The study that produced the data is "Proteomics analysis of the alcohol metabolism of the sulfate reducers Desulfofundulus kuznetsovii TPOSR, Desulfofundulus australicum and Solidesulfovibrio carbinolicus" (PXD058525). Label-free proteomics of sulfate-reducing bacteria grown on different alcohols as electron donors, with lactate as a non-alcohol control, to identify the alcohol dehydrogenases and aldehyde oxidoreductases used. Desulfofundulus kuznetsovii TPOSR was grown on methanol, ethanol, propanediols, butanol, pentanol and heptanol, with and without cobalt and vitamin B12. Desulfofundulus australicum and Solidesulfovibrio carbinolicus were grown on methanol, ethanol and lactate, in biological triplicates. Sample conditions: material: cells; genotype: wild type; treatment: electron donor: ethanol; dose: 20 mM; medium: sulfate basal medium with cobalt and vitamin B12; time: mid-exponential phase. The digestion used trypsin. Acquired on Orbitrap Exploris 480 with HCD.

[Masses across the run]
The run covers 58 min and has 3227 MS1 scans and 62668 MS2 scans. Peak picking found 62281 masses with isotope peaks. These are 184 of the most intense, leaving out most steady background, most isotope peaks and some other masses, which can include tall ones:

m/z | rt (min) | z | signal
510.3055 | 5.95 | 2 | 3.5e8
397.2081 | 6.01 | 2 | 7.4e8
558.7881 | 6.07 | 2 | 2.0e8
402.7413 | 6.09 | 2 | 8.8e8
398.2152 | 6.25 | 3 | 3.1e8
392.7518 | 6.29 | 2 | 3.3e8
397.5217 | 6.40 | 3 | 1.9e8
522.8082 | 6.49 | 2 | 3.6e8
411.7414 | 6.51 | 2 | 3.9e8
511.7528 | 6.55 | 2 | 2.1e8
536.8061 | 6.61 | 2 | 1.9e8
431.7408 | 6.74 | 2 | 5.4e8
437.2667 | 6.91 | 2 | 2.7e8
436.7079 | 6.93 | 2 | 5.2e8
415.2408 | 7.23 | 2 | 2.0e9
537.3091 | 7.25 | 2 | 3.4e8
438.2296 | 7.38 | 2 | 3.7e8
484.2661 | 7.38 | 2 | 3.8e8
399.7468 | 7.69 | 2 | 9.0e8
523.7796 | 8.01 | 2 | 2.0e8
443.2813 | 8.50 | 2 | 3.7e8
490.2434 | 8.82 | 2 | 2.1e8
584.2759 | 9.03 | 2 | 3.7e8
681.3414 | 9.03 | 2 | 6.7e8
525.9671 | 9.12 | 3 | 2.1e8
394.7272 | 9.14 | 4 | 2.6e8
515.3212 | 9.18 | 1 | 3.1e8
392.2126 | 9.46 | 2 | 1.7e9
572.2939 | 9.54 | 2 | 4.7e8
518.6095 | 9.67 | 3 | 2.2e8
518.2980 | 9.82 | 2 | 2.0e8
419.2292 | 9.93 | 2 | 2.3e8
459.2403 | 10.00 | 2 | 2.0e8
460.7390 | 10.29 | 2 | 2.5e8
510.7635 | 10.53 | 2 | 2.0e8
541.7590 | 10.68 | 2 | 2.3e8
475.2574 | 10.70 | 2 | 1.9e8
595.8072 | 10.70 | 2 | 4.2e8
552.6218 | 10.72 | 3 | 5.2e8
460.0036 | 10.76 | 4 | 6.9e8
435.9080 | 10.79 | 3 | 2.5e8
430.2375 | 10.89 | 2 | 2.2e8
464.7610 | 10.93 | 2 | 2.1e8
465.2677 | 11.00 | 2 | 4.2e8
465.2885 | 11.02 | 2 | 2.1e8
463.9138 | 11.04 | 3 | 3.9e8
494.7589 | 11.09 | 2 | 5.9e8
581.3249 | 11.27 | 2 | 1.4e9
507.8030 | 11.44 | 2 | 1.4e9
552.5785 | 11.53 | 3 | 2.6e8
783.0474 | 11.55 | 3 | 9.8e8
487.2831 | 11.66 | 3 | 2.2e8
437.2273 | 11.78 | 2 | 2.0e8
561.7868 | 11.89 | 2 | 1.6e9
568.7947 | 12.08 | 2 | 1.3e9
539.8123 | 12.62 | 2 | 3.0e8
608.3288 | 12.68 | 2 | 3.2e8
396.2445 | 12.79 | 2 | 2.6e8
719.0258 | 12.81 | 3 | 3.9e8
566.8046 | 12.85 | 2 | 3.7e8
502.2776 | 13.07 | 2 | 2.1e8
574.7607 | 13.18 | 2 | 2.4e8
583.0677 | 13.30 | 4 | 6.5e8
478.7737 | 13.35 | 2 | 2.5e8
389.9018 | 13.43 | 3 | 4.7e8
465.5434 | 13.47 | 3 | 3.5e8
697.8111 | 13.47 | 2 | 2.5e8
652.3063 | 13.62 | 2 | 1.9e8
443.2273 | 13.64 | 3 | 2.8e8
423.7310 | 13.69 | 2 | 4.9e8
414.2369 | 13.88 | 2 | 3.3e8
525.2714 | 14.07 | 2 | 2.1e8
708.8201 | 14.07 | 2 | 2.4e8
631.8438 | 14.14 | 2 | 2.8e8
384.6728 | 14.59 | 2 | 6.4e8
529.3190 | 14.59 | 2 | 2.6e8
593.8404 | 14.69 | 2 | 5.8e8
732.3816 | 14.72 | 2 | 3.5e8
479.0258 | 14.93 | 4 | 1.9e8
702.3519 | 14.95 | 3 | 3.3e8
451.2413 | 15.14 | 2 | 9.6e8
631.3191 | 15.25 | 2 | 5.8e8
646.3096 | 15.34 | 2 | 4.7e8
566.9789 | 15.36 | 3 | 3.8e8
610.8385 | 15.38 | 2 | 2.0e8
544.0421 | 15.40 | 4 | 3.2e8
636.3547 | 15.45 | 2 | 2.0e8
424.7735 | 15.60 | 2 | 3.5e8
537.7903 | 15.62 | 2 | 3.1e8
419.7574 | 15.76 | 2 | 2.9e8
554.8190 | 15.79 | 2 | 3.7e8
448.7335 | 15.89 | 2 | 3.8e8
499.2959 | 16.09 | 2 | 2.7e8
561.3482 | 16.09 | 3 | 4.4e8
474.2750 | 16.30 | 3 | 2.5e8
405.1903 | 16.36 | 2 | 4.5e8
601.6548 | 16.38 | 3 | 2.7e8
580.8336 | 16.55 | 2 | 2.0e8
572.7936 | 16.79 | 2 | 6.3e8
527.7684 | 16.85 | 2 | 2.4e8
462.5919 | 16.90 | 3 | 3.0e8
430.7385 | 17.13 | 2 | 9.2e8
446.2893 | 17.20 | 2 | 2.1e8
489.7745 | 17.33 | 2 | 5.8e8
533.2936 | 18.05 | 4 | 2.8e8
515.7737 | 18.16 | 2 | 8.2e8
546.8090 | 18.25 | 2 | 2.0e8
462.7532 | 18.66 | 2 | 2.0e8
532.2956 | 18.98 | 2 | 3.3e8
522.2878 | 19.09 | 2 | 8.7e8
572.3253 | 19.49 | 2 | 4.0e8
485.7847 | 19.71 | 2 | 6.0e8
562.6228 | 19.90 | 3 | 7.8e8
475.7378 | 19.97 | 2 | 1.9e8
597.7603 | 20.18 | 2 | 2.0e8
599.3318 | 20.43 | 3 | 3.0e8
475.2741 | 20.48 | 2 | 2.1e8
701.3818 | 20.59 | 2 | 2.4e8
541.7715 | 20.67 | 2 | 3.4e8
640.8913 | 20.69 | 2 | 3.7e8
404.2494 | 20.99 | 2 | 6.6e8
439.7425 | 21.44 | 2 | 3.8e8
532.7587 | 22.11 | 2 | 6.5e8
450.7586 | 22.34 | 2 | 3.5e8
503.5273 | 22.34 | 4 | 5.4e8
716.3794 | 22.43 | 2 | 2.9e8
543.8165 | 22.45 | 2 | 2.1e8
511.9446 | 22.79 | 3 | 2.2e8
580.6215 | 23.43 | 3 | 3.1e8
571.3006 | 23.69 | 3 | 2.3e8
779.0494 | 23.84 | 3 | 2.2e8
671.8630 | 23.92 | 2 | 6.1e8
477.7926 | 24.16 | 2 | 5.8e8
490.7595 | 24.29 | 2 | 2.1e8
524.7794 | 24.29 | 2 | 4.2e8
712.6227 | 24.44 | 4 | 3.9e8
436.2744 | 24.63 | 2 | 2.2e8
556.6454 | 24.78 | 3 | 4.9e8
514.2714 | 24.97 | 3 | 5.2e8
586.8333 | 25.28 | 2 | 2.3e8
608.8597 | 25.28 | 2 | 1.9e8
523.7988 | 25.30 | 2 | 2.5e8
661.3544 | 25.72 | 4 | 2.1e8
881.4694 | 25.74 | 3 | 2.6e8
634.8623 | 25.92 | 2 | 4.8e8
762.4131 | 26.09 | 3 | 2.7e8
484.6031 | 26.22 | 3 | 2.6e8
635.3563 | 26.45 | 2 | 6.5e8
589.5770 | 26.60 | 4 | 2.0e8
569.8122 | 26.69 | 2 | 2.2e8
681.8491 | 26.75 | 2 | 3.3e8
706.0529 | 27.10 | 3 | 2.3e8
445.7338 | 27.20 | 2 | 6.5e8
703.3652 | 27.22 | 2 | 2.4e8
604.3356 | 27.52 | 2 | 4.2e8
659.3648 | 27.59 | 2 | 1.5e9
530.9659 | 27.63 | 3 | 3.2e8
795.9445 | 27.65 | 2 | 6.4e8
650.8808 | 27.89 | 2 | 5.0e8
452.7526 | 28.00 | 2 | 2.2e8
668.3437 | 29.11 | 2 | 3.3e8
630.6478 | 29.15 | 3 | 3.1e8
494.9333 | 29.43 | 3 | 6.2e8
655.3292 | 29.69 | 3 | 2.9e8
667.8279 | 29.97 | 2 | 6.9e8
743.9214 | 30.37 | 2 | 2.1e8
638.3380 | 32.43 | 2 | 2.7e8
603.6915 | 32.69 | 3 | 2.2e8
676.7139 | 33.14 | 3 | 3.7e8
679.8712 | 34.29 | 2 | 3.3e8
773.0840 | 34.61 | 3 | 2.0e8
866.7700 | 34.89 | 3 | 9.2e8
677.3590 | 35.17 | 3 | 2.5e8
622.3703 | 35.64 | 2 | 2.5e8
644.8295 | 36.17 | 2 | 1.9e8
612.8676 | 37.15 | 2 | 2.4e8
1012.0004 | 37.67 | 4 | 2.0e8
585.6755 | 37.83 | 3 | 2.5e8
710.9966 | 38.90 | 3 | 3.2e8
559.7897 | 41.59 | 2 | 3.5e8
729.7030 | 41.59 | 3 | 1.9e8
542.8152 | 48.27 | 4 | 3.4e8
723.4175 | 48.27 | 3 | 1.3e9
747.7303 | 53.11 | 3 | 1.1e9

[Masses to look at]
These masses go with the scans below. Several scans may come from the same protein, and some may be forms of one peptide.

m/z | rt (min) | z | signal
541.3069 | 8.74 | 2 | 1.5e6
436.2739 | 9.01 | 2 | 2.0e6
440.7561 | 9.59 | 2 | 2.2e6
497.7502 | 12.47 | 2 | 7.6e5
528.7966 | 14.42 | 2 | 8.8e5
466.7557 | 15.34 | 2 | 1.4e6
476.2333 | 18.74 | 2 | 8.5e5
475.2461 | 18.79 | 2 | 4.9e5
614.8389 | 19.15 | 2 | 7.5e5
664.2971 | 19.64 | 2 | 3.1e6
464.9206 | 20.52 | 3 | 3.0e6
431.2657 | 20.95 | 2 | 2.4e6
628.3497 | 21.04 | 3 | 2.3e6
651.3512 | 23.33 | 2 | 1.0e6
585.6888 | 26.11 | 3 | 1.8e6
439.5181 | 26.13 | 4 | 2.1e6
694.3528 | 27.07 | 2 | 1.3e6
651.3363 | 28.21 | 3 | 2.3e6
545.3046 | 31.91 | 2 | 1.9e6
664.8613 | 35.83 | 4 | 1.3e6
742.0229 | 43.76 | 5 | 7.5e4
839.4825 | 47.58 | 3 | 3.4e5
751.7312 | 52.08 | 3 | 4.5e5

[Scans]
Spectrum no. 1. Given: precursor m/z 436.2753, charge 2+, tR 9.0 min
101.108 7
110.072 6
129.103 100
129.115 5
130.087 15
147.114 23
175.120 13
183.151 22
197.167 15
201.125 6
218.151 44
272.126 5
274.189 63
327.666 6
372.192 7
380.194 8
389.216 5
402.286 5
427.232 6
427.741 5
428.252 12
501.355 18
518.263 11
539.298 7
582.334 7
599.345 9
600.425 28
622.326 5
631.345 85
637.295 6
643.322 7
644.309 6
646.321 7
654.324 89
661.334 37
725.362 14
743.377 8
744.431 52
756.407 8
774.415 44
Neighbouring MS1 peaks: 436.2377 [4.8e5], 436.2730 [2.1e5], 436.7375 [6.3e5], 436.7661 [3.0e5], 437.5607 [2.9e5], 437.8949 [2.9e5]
Proposed peptides: no confident match

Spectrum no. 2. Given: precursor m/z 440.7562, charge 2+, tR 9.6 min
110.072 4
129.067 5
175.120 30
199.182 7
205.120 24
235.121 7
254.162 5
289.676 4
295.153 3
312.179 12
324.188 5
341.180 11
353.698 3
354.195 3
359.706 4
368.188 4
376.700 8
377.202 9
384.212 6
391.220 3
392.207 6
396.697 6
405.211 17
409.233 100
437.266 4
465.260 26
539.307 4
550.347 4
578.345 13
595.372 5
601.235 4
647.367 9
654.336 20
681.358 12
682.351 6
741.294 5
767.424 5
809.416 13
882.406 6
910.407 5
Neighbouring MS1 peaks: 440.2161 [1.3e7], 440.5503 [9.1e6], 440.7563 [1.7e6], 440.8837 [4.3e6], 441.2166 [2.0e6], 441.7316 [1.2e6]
Proposed peptides: {"IIDVHAGR": "good"}
Ion assignments:
imm(H)	110.07
y1	175.12
a2	199.18
b3-H2O	324.19
b7++	353.70
y7++	384.21
y5	539.31
y6	654.34
y7	767.42

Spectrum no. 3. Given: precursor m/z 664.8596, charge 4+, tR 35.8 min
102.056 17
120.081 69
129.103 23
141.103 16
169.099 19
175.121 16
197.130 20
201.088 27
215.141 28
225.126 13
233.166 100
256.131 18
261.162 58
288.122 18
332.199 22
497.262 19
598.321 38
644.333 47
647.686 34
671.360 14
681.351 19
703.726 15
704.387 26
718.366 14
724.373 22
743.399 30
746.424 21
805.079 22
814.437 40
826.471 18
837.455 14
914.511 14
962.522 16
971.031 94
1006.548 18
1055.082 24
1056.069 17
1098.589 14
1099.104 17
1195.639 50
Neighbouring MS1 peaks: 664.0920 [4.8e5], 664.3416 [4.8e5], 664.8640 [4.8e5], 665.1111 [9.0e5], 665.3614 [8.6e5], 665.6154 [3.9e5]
Proposed peptides: {"LFAESPAPGILDHLPQGVAVFNAHR": "firm"}
Ion assignments:
imm(E)	102.06
imm(F)	120.08
int PA-CO	141.10
int PA	169.10
y1	175.12
int AE	201.09
a2	233.17
int SPA	256.13
b2	261.16
int AES	288.12
b3	332.20
y4	497.26
y11++	598.32
y5	644.33
y18+++	647.69
y19+++	671.36
y20+++	703.73
y6	743.40
y7	814.44
y15++	837.46
y18-NH3++	962.52
y18++	971.03
y19++	1006.55
y20++	1055.08
y10	1098.59
y11	1195.64

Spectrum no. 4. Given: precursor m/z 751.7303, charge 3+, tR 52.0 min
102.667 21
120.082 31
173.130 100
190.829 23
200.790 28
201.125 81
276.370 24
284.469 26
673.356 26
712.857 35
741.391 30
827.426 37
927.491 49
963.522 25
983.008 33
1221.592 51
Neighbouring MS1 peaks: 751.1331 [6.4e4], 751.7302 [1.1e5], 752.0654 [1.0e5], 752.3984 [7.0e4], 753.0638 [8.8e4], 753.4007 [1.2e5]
Proposed peptides: {"SLAQSITAFLEETLTSEKER": "good"}
Ion assignments:
imm(F)	120.08
a2	173.13
b2	201.13
y12++	741.39
y14++	827.43
y16++	927.49
y8	963.52
y17-NH3++	983.01
y10	1221.59

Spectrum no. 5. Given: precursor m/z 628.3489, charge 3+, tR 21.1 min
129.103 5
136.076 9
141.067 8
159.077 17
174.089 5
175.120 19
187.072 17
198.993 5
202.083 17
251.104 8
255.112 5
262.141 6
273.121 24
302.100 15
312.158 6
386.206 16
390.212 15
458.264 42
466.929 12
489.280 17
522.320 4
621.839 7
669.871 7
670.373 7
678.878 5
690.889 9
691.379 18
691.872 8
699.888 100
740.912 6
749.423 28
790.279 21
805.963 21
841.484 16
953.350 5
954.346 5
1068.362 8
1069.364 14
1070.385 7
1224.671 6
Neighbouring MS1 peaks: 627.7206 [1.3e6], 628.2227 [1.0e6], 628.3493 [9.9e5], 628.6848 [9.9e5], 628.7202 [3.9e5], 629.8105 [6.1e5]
Proposed peptides: {"NSALVPEEARPQIFRR": "good"}
Ion assignments:
int SA-H2O	141.07
int SA	159.08
a2	174.09
y1	175.12
b2	202.08
b3-H2O	255.11
b3	273.12
b4	386.21
y8++	522.32
y11-H2O++	690.89
y11-NH3++	691.38
y11++	699.89
y12-NH3++	740.91
y12++	749.42
y13++	805.96
y14++	841.48

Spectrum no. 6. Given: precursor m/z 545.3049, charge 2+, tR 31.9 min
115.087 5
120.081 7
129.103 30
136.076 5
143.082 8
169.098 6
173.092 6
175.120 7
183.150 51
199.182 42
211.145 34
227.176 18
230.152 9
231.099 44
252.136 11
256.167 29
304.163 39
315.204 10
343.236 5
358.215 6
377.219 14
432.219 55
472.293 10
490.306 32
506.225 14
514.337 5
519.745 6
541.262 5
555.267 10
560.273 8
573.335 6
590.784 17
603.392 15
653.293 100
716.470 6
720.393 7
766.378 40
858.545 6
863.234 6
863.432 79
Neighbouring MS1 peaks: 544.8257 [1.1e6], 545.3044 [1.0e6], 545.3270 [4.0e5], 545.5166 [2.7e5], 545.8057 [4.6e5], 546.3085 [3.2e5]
Proposed peptides: {"LLPLFSDER": "firm"}
Ion assignments:
imm(F)	120.08
y1	175.12
int LP-CO	183.15
a2	199.18
int LP	211.15
b2	227.18
y2	304.16
int PLF	358.22
y7++	432.22
y4	506.23
int PLFSD	560.27
y5	653.29
y6	766.38
y7	863.43

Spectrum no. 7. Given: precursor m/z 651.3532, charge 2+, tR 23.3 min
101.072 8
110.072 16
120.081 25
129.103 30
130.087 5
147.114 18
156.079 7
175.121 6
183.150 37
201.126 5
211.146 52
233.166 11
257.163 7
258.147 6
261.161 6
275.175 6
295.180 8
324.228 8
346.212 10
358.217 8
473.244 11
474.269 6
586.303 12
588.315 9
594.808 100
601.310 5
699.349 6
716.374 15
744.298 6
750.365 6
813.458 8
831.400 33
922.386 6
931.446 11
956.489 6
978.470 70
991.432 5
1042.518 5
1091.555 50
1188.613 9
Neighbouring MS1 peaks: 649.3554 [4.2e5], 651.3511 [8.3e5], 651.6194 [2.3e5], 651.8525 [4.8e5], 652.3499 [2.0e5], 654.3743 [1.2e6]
Proposed peptides: {"LPLFDQNQAQK": "firm"}
Ion assignments:
imm(Q)	101.07
imm(F)	120.08
y1-H2O	129.10
y1-NH3	130.09
y1	147.11
a2	183.15
b2	211.15
int LF-CO	233.17
y2-H2O	257.16
y2-NH3	258.15
int LF	261.16
y2	275.18
b3	324.23
y3	346.21
int PLF	358.22
int PLFD	473.24
y4	474.27
y5	588.32
y10++	594.81
y6-NH3	699.35
y6	716.37
y7	831.40
b8	956.49
y8	978.47
y9	1091.56
y10	1188.61

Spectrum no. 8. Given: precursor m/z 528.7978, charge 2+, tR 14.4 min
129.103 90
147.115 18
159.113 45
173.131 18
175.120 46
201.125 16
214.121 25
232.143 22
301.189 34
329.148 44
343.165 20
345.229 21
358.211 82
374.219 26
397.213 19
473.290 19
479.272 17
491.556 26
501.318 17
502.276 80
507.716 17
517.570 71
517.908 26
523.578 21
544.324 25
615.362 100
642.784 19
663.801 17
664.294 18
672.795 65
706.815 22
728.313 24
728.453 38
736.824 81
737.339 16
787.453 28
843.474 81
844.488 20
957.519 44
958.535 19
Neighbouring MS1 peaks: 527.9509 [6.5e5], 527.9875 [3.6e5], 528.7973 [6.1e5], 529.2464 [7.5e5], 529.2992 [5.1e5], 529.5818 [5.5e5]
Proposed peptides: {"VNDLIQAQR": "firm"}
Ion assignments:
y1	175.12
b2	214.12
b3	329.15
int NDL	343.17
y3	374.22
y4	502.28
y5	615.36
y6	728.45
y7	843.47
y8	957.52

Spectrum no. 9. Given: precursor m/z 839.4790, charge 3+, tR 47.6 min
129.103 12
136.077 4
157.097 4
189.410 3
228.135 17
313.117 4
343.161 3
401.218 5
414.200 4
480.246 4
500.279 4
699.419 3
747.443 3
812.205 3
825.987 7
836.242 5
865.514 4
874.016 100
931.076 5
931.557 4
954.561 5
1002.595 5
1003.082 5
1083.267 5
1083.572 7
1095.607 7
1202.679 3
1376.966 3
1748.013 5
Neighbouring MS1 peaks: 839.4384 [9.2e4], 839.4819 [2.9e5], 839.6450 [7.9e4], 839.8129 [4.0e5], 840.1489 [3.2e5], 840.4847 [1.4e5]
Proposed peptides: {"GVAVDAGSLPPGVESLLALAAKVPER": "good"}
Ion assignments:
a2	129.10
b2	157.10
b3	228.14
int VDAG	343.16
y3	401.22
int PPGVE	480.25
y4	500.28
y6	699.42
y8-H2O	865.51
y17++	874.02
y9	954.56
y20++	1002.60
y22++	1095.61

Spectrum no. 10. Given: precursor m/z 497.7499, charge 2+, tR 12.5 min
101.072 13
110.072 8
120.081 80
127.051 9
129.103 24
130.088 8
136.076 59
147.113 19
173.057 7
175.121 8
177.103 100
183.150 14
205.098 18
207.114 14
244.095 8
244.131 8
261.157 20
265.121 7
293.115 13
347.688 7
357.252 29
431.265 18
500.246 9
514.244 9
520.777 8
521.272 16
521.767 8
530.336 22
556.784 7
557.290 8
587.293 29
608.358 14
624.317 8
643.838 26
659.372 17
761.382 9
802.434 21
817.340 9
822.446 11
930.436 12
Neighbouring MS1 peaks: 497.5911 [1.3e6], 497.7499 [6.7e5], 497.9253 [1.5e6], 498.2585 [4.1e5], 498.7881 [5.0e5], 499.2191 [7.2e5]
Proposed peptides: {"GDYEVAVNK": "firm"}
Ion assignments:
y1-H2O	129.10
y1-NH3	130.09
imm(Y)	136.08
y1	147.11
b2	173.06
y2-NH3	244.13
y2	261.16
y4	431.27
y5	530.34
y6	659.37
y7	822.45

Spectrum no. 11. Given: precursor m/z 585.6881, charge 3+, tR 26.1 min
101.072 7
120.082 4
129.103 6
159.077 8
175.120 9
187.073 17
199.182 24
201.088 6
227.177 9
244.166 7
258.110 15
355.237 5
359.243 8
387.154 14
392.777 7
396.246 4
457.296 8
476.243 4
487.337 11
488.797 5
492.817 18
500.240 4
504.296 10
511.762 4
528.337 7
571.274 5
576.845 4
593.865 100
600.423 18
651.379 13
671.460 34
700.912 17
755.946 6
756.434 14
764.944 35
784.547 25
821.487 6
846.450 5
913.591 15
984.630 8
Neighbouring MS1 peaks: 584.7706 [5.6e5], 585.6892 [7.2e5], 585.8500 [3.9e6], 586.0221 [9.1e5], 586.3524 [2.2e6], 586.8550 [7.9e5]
Proposed peptides: {"IIQVDPLLAPLHNRR": "firm"}
Ion assignments:
imm(Q)	101.07
y1	175.12
a2	199.18
b2	227.18
b3	355.24
y8++	488.80
y10++	593.87
y11++	651.38
y12++	700.91
y13-NH3++	756.43
y13++	764.94
y14++	821.49
Looks chimeric with: DAAELALKAIR/2 at m/z 585.85, with b2 187.07, b3 258.11, y3 359.24, b4 387.15, y4 487.34, b5 500.24, b6 571.27, y5 600.42, y6 671.46, y7 784.55, y8 913.59, y9 984.63

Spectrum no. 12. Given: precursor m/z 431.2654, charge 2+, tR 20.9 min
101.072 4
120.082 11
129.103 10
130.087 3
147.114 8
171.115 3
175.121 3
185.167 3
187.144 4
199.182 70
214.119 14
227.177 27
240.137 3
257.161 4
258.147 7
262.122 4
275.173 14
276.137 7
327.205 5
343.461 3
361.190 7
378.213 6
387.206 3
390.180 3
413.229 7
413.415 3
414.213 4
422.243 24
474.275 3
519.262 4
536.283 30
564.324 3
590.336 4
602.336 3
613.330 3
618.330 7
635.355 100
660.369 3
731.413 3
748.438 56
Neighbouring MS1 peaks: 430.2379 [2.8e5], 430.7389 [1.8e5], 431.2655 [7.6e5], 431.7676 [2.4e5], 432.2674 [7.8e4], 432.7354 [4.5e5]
Proposed peptides: {"ILVNFQK": "firm"}
Ion assignments:
imm(Q)	101.07
imm(F)	120.08
y1-H2O	129.10
y1-NH3	130.09
y1	147.11
a2	199.18
int VN	214.12
b2	227.18
y2-H2O	257.16
y2-NH3	258.15
int NF	262.12
y2	275.17
int FQ	276.14
int LVN	327.21
int VNF	361.19
int NFQ	390.18
y3	422.24
int LVNF	474.28
y4-NH3	519.26
y4	536.28
y5-NH3	618.33
y5	635.36
y6-NH3	731.41
y6	748.44

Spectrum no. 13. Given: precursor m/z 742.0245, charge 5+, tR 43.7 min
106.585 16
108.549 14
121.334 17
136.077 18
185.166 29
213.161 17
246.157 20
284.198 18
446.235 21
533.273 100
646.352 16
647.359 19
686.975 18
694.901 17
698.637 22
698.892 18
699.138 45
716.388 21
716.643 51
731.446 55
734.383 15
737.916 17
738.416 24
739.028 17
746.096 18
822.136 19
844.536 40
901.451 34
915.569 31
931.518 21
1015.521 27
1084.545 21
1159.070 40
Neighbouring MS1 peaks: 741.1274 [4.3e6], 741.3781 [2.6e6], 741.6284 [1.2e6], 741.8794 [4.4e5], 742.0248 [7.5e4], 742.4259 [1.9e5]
Proposed peptides: unassigned

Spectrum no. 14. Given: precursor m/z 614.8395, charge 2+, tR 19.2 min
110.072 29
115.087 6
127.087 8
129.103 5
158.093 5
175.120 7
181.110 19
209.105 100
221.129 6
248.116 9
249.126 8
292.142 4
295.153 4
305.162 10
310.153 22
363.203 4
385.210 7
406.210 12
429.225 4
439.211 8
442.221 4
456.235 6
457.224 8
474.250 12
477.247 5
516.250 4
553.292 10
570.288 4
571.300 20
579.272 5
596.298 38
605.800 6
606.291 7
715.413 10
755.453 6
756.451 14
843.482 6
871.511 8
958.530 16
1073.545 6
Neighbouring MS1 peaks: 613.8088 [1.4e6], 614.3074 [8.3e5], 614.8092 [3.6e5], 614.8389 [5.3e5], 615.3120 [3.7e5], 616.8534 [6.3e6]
Proposed peptides: {"AAQSGVALENIR": "good"}
Ion assignments:
a2	115.09
y1-NH3	158.09
y1	175.12
y6	715.41
y8	871.51
y9	958.53

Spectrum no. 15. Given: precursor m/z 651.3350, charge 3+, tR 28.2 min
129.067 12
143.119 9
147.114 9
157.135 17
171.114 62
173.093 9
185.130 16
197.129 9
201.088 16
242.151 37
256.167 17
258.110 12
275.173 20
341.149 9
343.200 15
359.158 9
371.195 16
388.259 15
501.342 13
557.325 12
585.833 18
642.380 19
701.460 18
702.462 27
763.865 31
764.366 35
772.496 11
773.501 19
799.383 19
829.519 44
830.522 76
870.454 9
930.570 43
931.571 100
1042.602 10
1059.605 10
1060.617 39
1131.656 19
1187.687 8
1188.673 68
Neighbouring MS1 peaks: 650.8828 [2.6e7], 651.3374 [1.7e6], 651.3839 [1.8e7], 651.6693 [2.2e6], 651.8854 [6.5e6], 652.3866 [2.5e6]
Proposed peptides: {"ALAVAPESEDVFFASDRK": "good"}
Ion assignments:
y1	147.11
a2	157.14
b2	185.13
b3	256.17
y13++	763.87
y13++ 13C	764.37
y14++	799.38
y7	870.45
Looks chimeric with: IGAETGASILLGAK/2 at m/z 650.88, with b2 171.11, b3 242.15, y3 275.17, b4 371.20, y4 388.26, y5 501.34, y7 701.46, y8 772.50, y9 829.52, y10 930.57, y11 1059.61

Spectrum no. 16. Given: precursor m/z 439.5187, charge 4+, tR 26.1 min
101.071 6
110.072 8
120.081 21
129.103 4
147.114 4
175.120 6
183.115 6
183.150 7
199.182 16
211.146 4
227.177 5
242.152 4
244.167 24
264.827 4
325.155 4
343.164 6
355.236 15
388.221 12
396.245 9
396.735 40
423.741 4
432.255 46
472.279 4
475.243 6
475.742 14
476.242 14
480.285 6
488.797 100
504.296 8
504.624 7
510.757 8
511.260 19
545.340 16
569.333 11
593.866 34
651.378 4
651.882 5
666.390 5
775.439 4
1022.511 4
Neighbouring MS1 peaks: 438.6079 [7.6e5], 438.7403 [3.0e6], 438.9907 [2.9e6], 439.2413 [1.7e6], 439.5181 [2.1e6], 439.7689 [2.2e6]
Same neutral mass as scan 11, in a different charge state and at about the same time. Recurring here: scan 11's b2, b3, y1, y8++, y10++ and y11++.
Proposed peptides: {"IIQVDPLLAPLHNRR": "firm"}
Ion assignments:
imm(Q)	101.07
imm(H)	110.07
y1	175.12
int PL-CO	183.15
a2	199.18
int PL	211.15
b2	227.18
int IQ	242.15
y6+++	264.83
int QVD	343.16
b3	355.24
y6-NH3++	388.22
y10+++	396.25
y6++	396.74
y7-NH3++	423.74
y7++	432.26
y8-NH3++	480.29
y8++	488.80
y9++	545.34
b5	569.33
y10++	593.87
y11++	651.38
y11++ 13C	651.88
b6	666.39
y6-NH3	775.44

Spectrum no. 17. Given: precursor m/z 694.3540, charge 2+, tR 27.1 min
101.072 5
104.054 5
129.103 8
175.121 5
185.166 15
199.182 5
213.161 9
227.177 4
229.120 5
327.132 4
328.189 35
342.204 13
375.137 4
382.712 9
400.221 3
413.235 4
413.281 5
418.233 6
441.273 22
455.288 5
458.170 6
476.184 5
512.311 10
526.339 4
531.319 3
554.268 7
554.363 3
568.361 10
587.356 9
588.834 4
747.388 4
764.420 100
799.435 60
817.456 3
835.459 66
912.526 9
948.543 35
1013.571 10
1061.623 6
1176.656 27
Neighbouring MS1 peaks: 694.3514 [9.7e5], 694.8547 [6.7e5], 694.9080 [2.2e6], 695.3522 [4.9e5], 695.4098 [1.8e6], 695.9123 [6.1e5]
Proposed peptides: {"MDQTLPDIEAVR": "good"}
Ion assignments:
imm(Q)	101.07
imm(M)	104.05
y1	175.12
b3	375.14
y7++	400.22
b4-H2O	458.17
b4	476.18
y5	587.36
y7	799.44
y8	912.53
y9	1013.57
Looks chimeric with: VIDLLAPIGHGQR/2 at m/z 694.91, with b2 213.16, b3 328.19, b4 441.27, b5 554.36, y7 764.42, y8 835.46, y9 948.54, y10 1061.62, y11 1176.66

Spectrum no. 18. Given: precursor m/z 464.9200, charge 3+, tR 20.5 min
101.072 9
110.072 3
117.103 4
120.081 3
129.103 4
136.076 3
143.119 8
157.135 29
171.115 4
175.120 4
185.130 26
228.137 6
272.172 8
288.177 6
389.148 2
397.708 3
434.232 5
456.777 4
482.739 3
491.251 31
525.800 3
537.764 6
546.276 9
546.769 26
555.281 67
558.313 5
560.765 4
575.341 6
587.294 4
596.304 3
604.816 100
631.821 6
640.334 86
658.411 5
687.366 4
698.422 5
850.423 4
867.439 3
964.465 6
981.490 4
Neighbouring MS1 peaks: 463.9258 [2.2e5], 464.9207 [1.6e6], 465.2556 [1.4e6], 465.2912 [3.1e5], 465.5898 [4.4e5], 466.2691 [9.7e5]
Proposed peptides: {"LAVQNYEFRPR": "firm"}
Ion assignments:
imm(Q)	101.07
imm(F)	120.08
imm(Y)	136.08
int AV-CO	143.12
a2	157.14
int AV	171.12
y1	175.12
b2	185.13
int VQ	228.14
y2	272.17
y4++	288.18
y6++	434.23
y7-NH3++	482.74
y7++	491.25
y8-H2O++	546.28
y8-NH3++	546.77
y8++	555.28
y4-NH3	558.31
y4	575.34
y9-NH3++	596.30
y9++	604.82
y10-NH3++	631.82
y10++	640.33
y5-NH3	687.37
y6-NH3	850.42
y6	867.44
y7-NH3	964.47
y7	981.49

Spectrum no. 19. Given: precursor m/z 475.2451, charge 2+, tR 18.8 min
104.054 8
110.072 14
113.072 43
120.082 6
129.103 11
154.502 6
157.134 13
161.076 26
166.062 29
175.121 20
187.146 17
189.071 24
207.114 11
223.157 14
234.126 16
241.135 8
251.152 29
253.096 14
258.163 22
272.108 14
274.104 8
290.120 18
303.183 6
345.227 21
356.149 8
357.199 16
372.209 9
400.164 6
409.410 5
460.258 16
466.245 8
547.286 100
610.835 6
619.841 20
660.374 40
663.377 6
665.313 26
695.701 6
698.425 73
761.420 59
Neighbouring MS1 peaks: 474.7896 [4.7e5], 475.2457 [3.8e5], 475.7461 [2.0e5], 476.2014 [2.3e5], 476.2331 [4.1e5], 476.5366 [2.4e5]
Proposed peptides: {"GMTLSDAVR": "firm"}
Ion assignments:
imm(M)	104.05
a2	161.08
y1	175.12
b2	189.07
b3-H2O	272.11
int SDA	274.10
b3	290.12
y3	345.23
y7-H2O++	372.21
y4	460.26
parent-H2O++	466.25
y5	547.29
y6	660.37
y7	761.42

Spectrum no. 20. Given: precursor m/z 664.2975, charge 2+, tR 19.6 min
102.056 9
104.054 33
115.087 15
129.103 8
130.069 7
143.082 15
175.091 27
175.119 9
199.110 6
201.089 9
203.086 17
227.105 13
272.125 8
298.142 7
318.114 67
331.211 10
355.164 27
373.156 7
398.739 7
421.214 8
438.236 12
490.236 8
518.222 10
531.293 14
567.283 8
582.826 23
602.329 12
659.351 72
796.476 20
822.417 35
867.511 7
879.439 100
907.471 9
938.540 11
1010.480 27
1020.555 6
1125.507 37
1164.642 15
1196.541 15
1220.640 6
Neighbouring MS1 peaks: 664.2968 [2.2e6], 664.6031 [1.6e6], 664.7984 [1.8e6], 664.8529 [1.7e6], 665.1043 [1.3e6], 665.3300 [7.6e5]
Proposed peptides: {"MADMGYGAAEGVR": "firm"}
Ion assignments:
imm(E)	102.06
imm(M)	104.05
a2	175.09
y1	175.12
int AE	201.09
b2	203.09
b3	318.11
y3	331.21
y5	531.29
y6	602.33
y7	659.35
y8	822.42
y9	879.44
y10	1010.48
y11	1125.51
y12	1196.54
Looks chimeric with: AAEAELPGRGLPEAEPEAAPERVPAK/4 at m/z 664.60, with b2 143.08, b3 272.13, y7 796.48, y8 867.51, y11 1164.64

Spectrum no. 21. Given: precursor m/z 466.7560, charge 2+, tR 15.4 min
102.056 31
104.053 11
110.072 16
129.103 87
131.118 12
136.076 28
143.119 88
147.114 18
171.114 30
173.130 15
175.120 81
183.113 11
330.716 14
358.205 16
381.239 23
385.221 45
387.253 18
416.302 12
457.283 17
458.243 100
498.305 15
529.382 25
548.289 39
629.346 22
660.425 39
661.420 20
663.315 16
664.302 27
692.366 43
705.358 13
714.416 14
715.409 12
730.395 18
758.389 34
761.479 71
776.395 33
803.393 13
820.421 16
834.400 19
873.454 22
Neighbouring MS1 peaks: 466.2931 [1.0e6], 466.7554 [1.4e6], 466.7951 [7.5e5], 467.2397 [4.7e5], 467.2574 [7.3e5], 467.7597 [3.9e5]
Proposed peptides: {"RLDLMER": "good"}
Ion assignments:
imm(E)	102.06
imm(M)	104.05
y1	175.12
b3	385.22
parent-NH3++	458.24
b4	498.31
y4	548.29
b5	629.35
y5	663.32
a6	730.40
b6	758.39
y6	776.40

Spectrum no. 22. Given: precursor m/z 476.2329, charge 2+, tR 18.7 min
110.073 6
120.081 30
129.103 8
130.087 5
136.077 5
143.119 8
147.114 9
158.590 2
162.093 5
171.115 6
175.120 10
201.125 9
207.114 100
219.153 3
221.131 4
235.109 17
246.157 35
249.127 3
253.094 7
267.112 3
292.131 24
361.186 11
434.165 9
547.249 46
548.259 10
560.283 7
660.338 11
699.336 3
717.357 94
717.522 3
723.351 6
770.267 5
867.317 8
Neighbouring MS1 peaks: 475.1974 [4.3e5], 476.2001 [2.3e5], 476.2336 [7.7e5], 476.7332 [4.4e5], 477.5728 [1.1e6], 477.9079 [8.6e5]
Proposed peptides: {"SFGLADDAR": "firm"}
Ion assignments:
imm(F)	120.08
int GL-CO	143.12
int GL	171.12
y1	175.12
a2	207.11
b2	235.11
y2	246.16
b3	292.13
y3	361.19
y5	547.25
y6	660.34
y7	717.36

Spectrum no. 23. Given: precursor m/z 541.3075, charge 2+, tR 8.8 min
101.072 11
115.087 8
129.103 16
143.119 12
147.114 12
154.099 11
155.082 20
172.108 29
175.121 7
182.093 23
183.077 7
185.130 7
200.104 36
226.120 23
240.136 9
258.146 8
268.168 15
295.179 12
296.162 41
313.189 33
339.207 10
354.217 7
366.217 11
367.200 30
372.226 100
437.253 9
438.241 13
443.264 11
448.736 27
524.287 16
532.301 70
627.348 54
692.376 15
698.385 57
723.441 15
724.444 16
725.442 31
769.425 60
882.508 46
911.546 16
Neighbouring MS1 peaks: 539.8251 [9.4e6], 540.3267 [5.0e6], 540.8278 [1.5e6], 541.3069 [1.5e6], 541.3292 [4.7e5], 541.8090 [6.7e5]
Proposed peptides: {"QALAASPAPQK": "firm"}
Ion assignments:
a1	101.07
y1-H2O	129.10
y1	147.11
a2	172.11
b2-H2O	182.09
b2-NH3	183.08
int AL	185.13
b2	200.10
int PQ	226.12
y2-NH3	258.15
b3-H2O	295.18
b3-NH3	296.16
b3	313.19
y3-H2O	354.22
b4-H2O	366.22
b4-NH3	367.20
y3	372.23
b5-H2O	437.25
b5-NH3	438.24
y4	443.26
b6-H2O	524.29
parent-H2O++	532.30
y6	627.35
b8-H2O	692.38
y7	698.39
y8	769.43
y9	882.51

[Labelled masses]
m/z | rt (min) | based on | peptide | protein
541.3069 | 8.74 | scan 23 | QALAASPAPQK | ABC transporter permease (A0A4P6HJF0)
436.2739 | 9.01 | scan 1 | unassigned | -
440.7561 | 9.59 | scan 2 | IIDVHAGR | diguanylate cyclase (A0A4P6HVH0)
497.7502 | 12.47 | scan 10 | GDYEVAVNK | histidine kinase (A0A4P6HHK2)
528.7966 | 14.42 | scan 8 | VNDLIQAQR | histidine kinase (A0A4P6HHK2)
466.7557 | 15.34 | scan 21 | RLDLMER | histidine kinase (A0A4P6HHK2)
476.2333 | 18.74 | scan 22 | SFGLADDAR | TolC family protein (A0A4P6HMP2)
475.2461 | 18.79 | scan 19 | GMTLSDAVR | TolC family protein (A0A4P6HMP2)
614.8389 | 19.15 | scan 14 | AAQSGVALENIR | TolC family protein (A0A4P6HMP2)
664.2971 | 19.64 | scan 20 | MADMGYGAAEGVR | ABC transporter permease (A0A4P6HJF0)
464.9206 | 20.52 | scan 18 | LAVQNYEFRPR | diguanylate cyclase (A0A4P6HVH0)
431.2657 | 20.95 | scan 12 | ILVNFQK | histidine kinase (A0A4P6HHK2)
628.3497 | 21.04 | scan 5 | NSALVPEEARPQIFRR | histidine kinase (A0A4P6HHK2)
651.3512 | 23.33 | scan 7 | LPLFDQNQAQK | TolC family protein (A0A4P6HMP2)
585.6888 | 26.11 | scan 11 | IIQVDPLLAPLHNRR | diguanylate cyclase (A0A4P6HVH0)
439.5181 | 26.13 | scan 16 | IIQVDPLLAPLHNRR | diguanylate cyclase (A0A4P6HVH0)
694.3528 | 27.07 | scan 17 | MDQTLPDIEAVR | ABC transporter permease (A0A4P6HJF0)
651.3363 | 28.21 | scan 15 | ALAVAPESEDVFFASDRK | histidine kinase (A0A4P6HHK2)
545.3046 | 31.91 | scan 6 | LLPLFSDER | histidine kinase (A0A4P6HHK2)
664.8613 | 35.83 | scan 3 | LFAESPAPGILDHLPQGVAVFNAHR | histidine kinase (A0A4P6HHK2)
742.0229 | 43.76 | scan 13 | unassigned | -
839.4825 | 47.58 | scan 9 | GVAVDAGSLPPGVESLLALAAKVPER | ABC transporter permease (A0A4P6HJF0)
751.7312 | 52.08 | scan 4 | SLAQSITAFLEETLTSEKER | diguanylate cyclase (A0A4P6HVH0)

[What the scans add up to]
- Scans 2, 4, 11, 16 and 18: 4 peptides of diguanylate cyclase (C3Y92_13185, A0A4P6HVH0, Solidesulfovibrio carbinolicus). These scans cover residues 106-125, 181-195, 248-255 and 288-298 of its 355 residues.
- Scans 3, 5, 6, 8, 10, 12, 15 and 21: 8 peptides of histidine kinase (C3Y92_04825, A0A4P6HHK2, Solidesulfovibrio carbinolicus). These scans cover residues 5-13, 25-49, 163-169, 211-219, 227-235, 259-276, 281-287 and 316-331 of its 379 residues.
- Scans 7, 14, 19 and 22: 4 peptides of TolC family protein (C3Y92_03615, A0A4P6HMP2, Solidesulfovibrio carbinolicus). These scans cover residues 64-72, 202-210, 290-301 and 330-340 of its 450 residues.
- Scans 9, 17, 20 and 23: 4 peptides of ABC transporter permease (C3Y92_05450, A0A4P6HJF0, Solidesulfovibrio carbinolicus). These scans cover residues 34-56, 86-111 and 127-139 of its 384 residues.